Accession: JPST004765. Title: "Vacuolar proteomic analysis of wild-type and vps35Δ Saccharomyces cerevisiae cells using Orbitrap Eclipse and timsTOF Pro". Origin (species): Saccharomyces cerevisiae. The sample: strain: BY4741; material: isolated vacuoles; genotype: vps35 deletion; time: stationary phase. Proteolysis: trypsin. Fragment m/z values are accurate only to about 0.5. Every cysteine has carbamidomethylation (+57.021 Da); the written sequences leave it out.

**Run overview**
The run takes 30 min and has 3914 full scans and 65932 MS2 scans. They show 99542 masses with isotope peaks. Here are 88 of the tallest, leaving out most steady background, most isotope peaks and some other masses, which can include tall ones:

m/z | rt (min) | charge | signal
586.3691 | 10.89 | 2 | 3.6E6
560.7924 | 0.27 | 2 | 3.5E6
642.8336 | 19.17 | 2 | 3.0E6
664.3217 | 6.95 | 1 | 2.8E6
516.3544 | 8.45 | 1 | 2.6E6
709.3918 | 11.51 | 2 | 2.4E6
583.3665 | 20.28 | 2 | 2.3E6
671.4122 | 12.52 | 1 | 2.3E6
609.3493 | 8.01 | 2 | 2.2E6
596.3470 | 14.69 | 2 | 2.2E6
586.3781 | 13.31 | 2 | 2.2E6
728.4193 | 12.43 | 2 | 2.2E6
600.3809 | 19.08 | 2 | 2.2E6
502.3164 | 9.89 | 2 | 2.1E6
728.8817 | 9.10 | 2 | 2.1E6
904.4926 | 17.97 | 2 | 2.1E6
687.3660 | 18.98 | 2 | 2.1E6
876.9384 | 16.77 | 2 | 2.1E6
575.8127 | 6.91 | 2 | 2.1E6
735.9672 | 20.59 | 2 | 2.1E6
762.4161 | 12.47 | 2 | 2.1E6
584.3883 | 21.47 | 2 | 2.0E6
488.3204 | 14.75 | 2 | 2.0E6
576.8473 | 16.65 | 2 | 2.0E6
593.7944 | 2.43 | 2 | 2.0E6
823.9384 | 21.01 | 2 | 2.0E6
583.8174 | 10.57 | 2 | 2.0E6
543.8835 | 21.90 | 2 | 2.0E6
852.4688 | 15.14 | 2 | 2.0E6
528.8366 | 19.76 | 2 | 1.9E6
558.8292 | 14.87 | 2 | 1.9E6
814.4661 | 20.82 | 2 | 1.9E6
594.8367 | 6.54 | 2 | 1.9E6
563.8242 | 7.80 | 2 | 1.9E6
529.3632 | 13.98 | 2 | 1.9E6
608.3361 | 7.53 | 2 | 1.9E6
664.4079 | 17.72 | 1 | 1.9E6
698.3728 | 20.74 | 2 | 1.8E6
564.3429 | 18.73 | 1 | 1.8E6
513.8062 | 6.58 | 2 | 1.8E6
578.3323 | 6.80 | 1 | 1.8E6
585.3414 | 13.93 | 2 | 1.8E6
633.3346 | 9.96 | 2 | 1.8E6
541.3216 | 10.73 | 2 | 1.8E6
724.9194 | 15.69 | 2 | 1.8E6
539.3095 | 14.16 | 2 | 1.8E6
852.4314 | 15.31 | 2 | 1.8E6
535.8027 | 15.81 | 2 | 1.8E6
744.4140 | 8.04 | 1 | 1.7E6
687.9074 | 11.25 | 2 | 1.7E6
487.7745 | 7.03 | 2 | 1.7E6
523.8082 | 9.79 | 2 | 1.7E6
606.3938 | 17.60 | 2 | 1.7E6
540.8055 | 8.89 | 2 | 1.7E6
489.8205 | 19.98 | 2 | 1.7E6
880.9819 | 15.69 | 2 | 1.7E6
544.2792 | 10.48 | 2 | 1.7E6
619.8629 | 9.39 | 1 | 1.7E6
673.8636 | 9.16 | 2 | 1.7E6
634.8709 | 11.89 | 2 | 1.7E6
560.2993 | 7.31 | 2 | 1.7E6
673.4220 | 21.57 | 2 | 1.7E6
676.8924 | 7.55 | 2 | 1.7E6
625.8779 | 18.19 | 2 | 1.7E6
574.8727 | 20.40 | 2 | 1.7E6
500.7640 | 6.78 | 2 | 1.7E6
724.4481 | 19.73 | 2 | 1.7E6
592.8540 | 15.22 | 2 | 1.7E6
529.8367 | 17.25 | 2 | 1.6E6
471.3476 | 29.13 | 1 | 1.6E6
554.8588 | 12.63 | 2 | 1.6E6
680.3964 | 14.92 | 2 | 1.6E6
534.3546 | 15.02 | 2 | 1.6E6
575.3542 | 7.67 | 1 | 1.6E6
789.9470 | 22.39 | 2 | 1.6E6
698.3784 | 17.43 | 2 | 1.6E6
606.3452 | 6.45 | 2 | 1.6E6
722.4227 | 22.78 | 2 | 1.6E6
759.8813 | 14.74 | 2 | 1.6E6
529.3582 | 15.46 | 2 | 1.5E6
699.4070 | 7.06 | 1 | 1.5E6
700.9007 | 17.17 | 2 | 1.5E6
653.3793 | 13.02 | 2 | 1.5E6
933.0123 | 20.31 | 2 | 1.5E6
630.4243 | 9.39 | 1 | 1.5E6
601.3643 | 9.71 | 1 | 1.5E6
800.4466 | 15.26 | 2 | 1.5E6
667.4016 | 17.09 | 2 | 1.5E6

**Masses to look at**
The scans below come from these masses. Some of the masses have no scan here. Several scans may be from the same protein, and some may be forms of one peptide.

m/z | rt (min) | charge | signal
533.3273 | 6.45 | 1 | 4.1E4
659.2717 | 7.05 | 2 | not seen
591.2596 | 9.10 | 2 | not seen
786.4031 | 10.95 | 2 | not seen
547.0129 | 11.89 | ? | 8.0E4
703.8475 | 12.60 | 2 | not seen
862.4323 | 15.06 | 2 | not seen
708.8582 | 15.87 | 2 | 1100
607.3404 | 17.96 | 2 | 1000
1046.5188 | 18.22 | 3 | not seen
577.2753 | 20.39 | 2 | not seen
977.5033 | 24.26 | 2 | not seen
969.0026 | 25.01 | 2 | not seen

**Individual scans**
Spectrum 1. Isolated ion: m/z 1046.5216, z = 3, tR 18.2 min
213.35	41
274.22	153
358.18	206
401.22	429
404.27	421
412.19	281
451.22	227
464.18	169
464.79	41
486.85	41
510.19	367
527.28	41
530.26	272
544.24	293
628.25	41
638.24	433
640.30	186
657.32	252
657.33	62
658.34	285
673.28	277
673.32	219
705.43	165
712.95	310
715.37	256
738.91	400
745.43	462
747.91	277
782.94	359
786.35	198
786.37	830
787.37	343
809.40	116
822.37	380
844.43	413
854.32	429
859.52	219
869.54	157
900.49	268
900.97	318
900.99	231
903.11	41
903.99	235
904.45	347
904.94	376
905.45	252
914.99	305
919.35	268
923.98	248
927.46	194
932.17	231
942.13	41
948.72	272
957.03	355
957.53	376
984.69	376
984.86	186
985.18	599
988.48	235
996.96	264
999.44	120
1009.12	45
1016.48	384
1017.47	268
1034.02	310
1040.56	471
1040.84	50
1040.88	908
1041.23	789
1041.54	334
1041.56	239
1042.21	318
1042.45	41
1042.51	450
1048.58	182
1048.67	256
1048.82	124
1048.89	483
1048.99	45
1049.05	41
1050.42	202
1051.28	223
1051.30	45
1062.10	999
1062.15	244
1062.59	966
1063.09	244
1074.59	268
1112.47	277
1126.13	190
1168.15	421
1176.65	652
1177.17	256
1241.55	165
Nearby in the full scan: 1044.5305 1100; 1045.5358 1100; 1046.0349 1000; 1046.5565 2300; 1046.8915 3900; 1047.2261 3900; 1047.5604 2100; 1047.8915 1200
Annotation: 274.22 y2 +VR | 745.43 y6 | 822.37 y14^2 | 900.49 y15^2 +R | 957.03 y16^2 +L | 1062.10 y18^2 +PL | 1126.13 y19^2 +Q | 1176.65 y20^2 +T | 1241.55 y21^2 +E | 984.69 y25^3 | 544.24 b5 | 657.32 b6 +L | 786.37 b7 +E | 1112.47 b10 +TQP | 747.91 b13^2 +LLR | 904.45 b16^2 +PNT | 412.19 b4-NH3 | 527.28 b5-NH3 | 640.30 b6-NH3 | 1040.88 p-H2O^3 | 787.37 b7+i
Likeliest peptide: ADNQDLETQPLLRPNTEESQLLNDEVR (high, 90%)

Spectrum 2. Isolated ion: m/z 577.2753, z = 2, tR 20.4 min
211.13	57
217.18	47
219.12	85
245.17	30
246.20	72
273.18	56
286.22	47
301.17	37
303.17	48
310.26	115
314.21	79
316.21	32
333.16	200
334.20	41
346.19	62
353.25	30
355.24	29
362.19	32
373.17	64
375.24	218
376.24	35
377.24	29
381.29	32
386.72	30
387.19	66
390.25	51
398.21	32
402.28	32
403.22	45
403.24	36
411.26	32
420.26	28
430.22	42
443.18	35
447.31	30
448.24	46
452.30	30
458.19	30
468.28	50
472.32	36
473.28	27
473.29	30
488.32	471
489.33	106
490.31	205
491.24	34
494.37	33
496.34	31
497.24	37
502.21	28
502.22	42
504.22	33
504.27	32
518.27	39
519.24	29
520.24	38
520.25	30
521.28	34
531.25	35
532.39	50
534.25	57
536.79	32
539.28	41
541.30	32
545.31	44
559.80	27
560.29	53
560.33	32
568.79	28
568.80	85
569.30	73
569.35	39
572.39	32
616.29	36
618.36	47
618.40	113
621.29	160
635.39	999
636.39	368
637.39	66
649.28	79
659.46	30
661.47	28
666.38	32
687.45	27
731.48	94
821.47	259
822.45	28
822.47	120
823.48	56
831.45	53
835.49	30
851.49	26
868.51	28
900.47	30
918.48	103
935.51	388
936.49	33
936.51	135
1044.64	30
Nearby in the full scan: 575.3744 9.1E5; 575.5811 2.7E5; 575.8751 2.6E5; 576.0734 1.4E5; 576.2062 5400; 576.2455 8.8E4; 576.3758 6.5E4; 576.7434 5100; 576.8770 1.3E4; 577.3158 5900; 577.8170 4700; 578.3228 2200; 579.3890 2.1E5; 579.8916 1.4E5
Annotation: 246.20 y2 +AR | 375.24 y3 +E | 488.32 y4 +L | 635.39 y5 +F | 821.47 y6 +W | 935.51 y7 +N | 219.12 b2 +SM | 333.16 b3 +N | 666.38 b5 +WF | 618.40 y5-NH3 | 918.48 y7-NH3 | 316.21 b3-NH3 | 502.22 b4-NH3 | 649.28 b5-NH3 | 376.24 y3+i | 489.33 y4+i | 636.39 y5+i | 822.45 y6+i | 936.49 y7+i
Likeliest peptide: SMNWFLEAR (very high, 99%)

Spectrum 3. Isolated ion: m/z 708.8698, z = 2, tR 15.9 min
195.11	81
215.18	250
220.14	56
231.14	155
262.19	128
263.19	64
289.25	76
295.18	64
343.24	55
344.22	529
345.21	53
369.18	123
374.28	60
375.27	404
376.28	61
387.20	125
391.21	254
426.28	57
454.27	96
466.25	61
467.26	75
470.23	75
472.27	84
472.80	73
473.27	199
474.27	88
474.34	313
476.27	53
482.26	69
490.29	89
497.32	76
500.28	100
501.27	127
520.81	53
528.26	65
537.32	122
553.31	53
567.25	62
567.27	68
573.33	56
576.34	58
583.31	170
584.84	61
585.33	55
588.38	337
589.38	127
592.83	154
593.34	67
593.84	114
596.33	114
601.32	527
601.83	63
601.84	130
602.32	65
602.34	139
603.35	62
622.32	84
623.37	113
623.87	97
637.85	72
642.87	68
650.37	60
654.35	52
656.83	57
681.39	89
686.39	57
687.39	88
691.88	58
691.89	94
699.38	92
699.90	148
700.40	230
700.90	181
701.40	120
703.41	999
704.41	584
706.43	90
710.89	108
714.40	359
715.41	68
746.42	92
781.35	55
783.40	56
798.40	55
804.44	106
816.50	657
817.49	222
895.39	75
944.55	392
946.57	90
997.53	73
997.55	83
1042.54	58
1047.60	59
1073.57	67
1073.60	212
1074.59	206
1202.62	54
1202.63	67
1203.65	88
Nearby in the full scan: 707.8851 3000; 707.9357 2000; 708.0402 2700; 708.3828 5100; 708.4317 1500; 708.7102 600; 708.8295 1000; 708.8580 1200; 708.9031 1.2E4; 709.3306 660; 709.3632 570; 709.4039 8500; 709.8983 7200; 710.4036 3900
Annotation: 375.27 y3 +SLR | 474.34 y4 +V | 588.38 y5 +N | 703.41 y6 +D | 816.50 y7 +I | 944.55 y8 +Q | 472.80 y8^2 | 1073.60 y9 +E | 537.32 y9^2 | 1202.63 y10 +E | 601.84 y10^2 | 215.18 b2 +TL | 344.22 b3 +E | 473.27 b4 +E | 601.32 b5 +Q | 714.40 b6 +I | 1042.54 b9 +DNV | 798.40 y7-H2O | 583.31 b5-H2O | 573.33 a5 | 699.90 p-H2O^2 | 376.28 y3+i | 589.38 y5+i | 704.41 y6+i | 715.41 b6+i | 817.49 y7+i
Likeliest peptide: TLEEQIDNVSLR (very high, 99%)

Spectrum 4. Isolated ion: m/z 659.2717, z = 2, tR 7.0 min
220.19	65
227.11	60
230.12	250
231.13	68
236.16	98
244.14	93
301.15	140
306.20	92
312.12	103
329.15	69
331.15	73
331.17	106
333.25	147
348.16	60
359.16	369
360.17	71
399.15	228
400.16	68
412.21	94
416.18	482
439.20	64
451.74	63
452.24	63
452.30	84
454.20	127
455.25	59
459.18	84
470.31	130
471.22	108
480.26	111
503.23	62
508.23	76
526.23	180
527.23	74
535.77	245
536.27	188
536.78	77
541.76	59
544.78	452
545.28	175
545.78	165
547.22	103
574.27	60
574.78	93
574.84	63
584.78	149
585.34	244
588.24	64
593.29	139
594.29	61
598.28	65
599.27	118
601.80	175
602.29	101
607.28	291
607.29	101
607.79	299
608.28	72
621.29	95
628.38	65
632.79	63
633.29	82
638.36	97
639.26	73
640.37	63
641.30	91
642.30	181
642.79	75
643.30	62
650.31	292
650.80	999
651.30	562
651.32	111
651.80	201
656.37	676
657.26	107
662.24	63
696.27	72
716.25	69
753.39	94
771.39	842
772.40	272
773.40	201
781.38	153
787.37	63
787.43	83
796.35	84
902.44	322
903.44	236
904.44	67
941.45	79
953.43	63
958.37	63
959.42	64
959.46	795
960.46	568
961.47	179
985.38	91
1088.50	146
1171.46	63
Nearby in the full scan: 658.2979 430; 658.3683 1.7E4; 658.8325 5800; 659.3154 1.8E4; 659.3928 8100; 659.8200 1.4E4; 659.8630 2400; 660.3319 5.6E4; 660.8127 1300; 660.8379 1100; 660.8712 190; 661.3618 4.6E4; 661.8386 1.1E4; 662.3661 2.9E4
Annotation: 333.25 y3 +SVK | 470.31 y4 +H | 585.34 y5 +D | 656.37 y6 +A | 771.39 y7 +D | 902.44 y8 +M | 451.74 y8^2 | 959.46 y9 +G | 480.26 y9^2 | 1088.50 y10 +E | 544.78 y10^2 | 601.80 y11^2 +N | 230.12 b2 +DN | 359.16 b3 +E | 416.18 b4 +G | 547.22 b5 +M | 662.24 b6 +D | 985.38 b9 +ADH | 1171.46 b11 +SV | 452.30 y4-H2O | 638.36 y6-H2O | 753.39 y7-H2O | 941.45 y9-H2O | 399.15 b4-NH3 | 716.25 b7-NH3 | 331.17 a3 | 650.31 p-H2O^2 | 360.17 b3+i | 400.16 b4-NH3+i | 657.26 y6+i | 772.40 y7+i | 903.44 y8+i | 960.46 y9+i
Likeliest peptide: DNEGMDADHSVK (very high, 99%)

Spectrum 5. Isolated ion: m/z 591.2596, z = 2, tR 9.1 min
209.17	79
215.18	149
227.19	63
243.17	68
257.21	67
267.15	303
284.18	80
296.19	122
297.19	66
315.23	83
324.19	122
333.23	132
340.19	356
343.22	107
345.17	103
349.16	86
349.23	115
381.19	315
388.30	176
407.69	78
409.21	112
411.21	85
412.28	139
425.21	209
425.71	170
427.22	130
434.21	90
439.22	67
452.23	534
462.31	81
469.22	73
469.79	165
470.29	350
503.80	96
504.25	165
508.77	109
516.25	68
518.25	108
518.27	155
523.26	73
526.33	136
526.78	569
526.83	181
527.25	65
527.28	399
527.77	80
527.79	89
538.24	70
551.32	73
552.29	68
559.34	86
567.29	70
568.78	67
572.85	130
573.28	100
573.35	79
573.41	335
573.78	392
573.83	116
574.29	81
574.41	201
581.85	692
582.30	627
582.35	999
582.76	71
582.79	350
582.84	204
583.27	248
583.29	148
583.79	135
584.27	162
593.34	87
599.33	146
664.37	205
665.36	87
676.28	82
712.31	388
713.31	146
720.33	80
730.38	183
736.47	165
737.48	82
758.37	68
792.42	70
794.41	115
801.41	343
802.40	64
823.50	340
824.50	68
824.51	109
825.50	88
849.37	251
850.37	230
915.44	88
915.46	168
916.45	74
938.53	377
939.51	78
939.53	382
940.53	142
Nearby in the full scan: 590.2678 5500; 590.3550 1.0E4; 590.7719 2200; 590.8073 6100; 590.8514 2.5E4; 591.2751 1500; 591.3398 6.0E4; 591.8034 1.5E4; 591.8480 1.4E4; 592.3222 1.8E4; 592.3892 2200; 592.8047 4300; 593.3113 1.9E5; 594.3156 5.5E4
Annotation: 333.23 y2 +WK | 470.29 y3 +H | 599.33 y4 +E | 730.38 y5 +M | 801.41 y6 +A | 915.46 y7 +N | 526.78 y8^2 +H | 267.15 b2 +(+42.01)-SH | 381.19 b3 +N | 452.23 b4 +A | 583.29 b5 +M | 712.31 b6 +E | 849.37 b7 +H | 315.23 y2-H2O | 434.21 b4-H2O | 582.35 p-H2O^2 | 802.40 y6+i | 916.45 y7+i
Likeliest peptide: (+42.01)-SHNAMEHWK (very high, 99%)

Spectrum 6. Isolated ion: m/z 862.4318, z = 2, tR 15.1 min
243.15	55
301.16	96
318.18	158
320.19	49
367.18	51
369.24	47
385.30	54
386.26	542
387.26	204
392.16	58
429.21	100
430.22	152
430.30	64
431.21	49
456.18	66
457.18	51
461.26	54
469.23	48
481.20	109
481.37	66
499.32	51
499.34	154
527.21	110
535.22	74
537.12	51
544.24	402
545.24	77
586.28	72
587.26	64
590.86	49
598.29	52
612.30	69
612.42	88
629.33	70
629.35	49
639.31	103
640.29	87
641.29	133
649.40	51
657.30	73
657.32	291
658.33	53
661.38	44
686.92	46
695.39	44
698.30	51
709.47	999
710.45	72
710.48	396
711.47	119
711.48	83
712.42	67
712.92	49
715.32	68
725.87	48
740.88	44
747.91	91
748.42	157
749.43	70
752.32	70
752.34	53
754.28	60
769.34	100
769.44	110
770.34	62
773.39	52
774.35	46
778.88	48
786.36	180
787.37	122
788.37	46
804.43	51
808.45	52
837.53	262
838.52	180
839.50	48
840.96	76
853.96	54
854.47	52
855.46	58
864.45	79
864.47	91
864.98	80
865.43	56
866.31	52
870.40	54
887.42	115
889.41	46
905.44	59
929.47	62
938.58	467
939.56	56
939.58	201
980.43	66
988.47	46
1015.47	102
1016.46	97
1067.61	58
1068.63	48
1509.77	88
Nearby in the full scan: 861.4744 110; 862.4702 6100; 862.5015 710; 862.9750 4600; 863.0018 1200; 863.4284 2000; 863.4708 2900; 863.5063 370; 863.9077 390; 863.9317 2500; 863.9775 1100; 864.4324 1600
Against scan 1, this peptide measures about 1413.69 Da lighter. The peaks in common include scan 1's b5, b6, b7 and b13^2.
Annotation: 386.26 y3 +RPN | 499.34 y4 +L | 612.42 y5 +L | 709.47 y6 +P | 837.53 y7 +Q | 938.58 y8 +T | 1067.61 y9 +E | 590.86 y10^2 +L | 301.16 b3 +ADN | 429.21 b4 +Q | 544.24 b5 +D | 657.32 b6 +L | 786.36 b7 +E | 887.42 b8 +T | 1015.47 b9 +Q | 747.91 b13^2 | 369.24 y3-NH3 | 481.37 y4-H2O | 527.21 b5-NH3 | 639.31 b6-H2O | 769.34 b7-NH3 | 870.40 b8-NH3 | 629.33 a6 | 387.26 y3+i | 545.24 b5+i | 658.33 b6+i | 710.45 y6+i | 838.52 y7+i | 939.56 y8+i | 1068.63 y9+i
Likeliest peptide: ADNQDLETQPLLRPN (very high, 99%)

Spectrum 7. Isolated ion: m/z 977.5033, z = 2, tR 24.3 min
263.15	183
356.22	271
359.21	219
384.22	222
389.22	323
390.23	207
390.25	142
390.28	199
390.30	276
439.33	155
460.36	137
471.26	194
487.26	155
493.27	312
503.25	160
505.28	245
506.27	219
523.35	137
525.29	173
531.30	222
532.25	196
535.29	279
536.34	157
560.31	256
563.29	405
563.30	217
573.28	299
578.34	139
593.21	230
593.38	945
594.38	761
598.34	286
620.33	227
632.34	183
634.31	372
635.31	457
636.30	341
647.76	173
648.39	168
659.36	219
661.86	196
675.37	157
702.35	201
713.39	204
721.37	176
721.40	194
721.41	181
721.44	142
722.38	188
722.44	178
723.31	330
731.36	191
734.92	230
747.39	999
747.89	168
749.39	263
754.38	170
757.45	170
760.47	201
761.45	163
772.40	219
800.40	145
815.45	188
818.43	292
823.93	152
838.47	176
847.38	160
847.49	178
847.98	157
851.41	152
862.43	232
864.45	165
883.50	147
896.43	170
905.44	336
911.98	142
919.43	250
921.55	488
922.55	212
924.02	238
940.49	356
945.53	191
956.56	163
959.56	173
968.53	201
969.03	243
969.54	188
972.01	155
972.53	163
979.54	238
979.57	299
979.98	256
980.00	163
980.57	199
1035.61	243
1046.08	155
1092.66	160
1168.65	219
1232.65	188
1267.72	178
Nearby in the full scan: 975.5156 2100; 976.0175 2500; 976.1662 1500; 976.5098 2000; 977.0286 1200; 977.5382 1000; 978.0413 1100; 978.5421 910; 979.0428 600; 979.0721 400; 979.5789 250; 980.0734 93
Annotation: 389.22 y3 +TLR | 536.34 y4 +F | 593.38 y5 +G | 721.40 y6 +Q | 921.55 y8 +SL | 487.26 b4 | 634.31 b5 +M(+15.99) | 747.39 b6 +I | 862.43 b7 +D | 919.43 b8 +G | 1232.65 b11 +ISL | 356.22 b3-NH3 | 922.55 y8+i
Likeliest peptide: MIQNM(+15.99)IDGISLQGFTLR isolated at M+1 (moderate, 75%) / M(+15.99)IQNMIDGISLQGFTLR isolated at M+1 (very low, 20%)

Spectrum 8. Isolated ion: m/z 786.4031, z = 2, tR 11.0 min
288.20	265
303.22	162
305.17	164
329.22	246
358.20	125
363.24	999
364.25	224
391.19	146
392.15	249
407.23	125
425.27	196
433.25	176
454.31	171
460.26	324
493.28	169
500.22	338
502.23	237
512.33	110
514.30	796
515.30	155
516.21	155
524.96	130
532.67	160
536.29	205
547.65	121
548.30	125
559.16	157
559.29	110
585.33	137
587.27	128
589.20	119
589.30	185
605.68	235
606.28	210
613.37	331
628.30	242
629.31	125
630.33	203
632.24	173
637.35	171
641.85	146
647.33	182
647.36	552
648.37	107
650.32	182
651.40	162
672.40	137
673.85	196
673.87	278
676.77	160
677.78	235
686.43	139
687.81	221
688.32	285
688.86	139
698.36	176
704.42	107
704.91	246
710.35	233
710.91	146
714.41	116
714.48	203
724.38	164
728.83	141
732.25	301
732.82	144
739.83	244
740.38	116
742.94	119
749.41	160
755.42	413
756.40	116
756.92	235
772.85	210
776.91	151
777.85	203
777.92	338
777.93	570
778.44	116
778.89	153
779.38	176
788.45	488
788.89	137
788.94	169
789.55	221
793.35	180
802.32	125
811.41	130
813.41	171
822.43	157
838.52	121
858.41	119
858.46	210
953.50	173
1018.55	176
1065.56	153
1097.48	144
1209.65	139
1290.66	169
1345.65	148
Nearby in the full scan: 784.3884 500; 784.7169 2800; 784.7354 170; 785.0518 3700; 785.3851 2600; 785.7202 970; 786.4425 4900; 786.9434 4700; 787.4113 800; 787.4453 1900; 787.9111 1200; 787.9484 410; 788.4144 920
Annotation: none made
Likeliest peptide: no confident match

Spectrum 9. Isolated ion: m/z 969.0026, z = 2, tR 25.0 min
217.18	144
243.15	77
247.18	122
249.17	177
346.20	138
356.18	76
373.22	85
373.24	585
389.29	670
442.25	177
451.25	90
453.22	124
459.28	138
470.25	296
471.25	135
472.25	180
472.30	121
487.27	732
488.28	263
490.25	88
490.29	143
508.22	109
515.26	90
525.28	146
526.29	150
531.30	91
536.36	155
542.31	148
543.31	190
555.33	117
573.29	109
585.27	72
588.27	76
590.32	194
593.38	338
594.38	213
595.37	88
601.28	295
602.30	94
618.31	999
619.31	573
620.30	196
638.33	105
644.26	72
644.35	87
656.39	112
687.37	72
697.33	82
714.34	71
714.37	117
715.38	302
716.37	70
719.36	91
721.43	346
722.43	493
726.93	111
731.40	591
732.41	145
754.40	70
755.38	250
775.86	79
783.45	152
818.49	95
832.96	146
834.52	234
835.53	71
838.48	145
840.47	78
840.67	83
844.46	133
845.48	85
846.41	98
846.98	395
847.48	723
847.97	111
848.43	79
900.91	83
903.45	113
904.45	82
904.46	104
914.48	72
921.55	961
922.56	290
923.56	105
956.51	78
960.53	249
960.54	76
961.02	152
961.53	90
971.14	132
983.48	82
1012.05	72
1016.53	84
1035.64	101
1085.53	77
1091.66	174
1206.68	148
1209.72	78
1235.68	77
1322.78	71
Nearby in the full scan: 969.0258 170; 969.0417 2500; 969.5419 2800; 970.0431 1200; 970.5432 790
Annotation: 389.29 y3 +TLR | 536.36 y4 +F | 593.38 y5 +G | 721.43 y6 +Q | 834.52 y7 +L | 921.55 y8 +S | 1091.66 y10 +GI | 1206.68 y11 +D | 846.98 y15^2 | 373.24 b3 +MIQ | 487.27 b4 +N | 618.31 b5 +M | 731.40 b6 +I | 846.41 b7 +D | 903.45 b8 +G | 1016.53 b9 +I | 356.18 b3-NH3 | 470.25 b4-NH3 | 601.28 b5-NH3 | 714.37 b6-NH3 | 1085.53 b10-H2O | 217.18 a2 | 459.28 a4 | 590.32 a5 | 818.49 a7 | 488.28 b4+i | 602.30 b5-NH3+i | 732.41 b6+i | 835.53 y7+i | 904.45 b8+i | 922.56 y8+i
Likeliest peptide: MIQNMIDGISLQGFTLR (very high, 99%)

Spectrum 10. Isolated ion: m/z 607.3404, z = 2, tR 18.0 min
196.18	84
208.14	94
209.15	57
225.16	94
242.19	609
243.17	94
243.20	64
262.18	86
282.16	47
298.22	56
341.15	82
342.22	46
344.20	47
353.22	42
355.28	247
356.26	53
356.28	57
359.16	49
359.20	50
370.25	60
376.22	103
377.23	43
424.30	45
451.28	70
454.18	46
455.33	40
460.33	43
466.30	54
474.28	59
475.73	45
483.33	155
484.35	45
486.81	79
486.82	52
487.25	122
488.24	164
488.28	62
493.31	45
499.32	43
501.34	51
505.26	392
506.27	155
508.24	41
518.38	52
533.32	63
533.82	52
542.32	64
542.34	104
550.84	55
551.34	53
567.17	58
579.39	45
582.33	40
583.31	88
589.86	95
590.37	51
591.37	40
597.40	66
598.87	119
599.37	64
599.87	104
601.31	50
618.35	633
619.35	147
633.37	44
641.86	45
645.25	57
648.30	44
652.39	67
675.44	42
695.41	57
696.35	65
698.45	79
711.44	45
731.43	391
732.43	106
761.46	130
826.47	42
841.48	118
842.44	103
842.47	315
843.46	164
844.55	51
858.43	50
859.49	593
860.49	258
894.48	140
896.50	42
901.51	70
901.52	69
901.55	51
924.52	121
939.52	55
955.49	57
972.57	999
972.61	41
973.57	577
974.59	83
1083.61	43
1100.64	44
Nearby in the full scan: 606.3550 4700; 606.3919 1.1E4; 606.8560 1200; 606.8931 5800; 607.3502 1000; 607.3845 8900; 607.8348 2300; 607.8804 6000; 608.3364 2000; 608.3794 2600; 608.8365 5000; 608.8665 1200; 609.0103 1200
Annotation: 262.18 y2 +DK | 376.22 y3 +N | 505.26 y4 +E | 618.35 y5 +L | 731.43 y6 +L | 859.49 y7 +Q | 972.57 y8 +L | 1100.64 y9 +Q | 242.19 b2 +LQ | 355.28 b3 +L | 483.33 b4 +Q | 359.20 y3-NH3 | 487.25 y4-H2O | 488.24 y4-NH3 | 601.31 y5-NH3 | 841.48 y7-H2O | 842.47 y7-NH3 | 1083.61 y9-NH3 | 225.16 b2-NH3 | 466.30 b4-NH3 | 579.39 b5-NH3 | 356.26 b3+i | 484.35 b4+i | 506.27 y4+i | 619.35 y5+i | 732.43 y6+i | 843.46 y7-NH3+i | 860.49 y7+i
Likeliest peptide: LQLQLLENDK (very high, 99%)

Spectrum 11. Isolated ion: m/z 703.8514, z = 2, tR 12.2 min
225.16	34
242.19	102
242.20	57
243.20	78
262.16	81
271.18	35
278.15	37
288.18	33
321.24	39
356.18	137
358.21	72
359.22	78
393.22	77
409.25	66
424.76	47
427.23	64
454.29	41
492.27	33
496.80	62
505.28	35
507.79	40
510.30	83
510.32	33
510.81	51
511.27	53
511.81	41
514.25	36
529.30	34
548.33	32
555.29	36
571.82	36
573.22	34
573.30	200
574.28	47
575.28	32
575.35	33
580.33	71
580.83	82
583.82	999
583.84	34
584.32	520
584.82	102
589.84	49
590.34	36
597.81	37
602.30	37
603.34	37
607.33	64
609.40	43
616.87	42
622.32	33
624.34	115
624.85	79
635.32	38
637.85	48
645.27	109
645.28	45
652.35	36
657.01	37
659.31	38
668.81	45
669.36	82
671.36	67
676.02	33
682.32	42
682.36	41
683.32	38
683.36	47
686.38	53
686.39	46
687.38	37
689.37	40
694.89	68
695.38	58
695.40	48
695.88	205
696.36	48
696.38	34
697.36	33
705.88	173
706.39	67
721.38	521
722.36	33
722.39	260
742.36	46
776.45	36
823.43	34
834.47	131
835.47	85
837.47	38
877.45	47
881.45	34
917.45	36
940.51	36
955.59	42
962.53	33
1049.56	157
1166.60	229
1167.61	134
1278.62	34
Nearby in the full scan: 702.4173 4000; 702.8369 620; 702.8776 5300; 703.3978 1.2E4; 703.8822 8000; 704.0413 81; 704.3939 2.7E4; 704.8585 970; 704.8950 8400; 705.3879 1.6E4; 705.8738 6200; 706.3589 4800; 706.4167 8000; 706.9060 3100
Annotation: 262.16 y2 +DK | 409.25 y3 +F | 510.30 y4 +T | 624.34 y5 +N | 721.38 y6 +P | 834.47 y7 +L | 962.53 y8 +Q | 1049.56 y9 +S | 358.21 b4 | 573.30 b6 +SQ | 686.38 b7 +L | 492.27 y4-H2O | 607.33 y5-NH3 | 427.23 b5-H2O | 555.29 b6-H2O | 669.36 b7-NH3 | 574.28 b6+i | 722.36 y6+i | 835.47 y7+i
Likeliest peptide: SAAQSQLPNTFDK (very high, 99%)

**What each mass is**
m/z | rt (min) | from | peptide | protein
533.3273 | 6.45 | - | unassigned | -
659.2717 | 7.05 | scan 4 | DNEGMDADHSVK | SKG1
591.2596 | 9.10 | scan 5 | (+42.01)-SHNAMEHWK | SNL1
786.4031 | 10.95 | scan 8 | unassigned | -
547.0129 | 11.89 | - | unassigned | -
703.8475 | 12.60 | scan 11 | SAAQSQLPNTFDK | SKG1
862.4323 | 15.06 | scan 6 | ADNQDLETQPLLRPN | YLR173W
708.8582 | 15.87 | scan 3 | TLEEQIDNVSLR | SNL1
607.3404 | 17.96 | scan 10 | LQLQLLENDK | YBR138C
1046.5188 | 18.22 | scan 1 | ADNQDLETQPLLRPNTEESQLLNDEVR | YLR173W
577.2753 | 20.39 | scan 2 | SMNWFLEAR | YBR138C
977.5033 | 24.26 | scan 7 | MIQNM(+15.99)IDGISLQGFTLR isolated at M+1 (site uncertain) | YLR173W
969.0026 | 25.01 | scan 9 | MIQNMIDGISLQGFTLR | YLR173W

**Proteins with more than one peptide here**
- Scans 1, 6, 7 and 9: 3 peptides of Putative uncharacterized protein YLR173W (YLR173W, Q06247). These scans cover residues 9-35 and 279-295 of its 608 residues.
- Scans 2 and 10: 2 peptides of Uncharacterized protein YBR138C (YBR138C, P38277). These scans cover residues 463-472 and 487-495 of its 524 residues.
- Scans 3 and 5: 2 peptides of HSP70 co-chaperone SNL1 (SNL1, P40548). These scans cover residues 2-10 and 69-80 of its 159 residues.
- Scans 4 and 11: 2 peptides of Suppressor of lethality of KEX2 GAS1 double null mutant protein 1 (SKG1, P36169). These scans cover residues 276-300 of its 355 residues.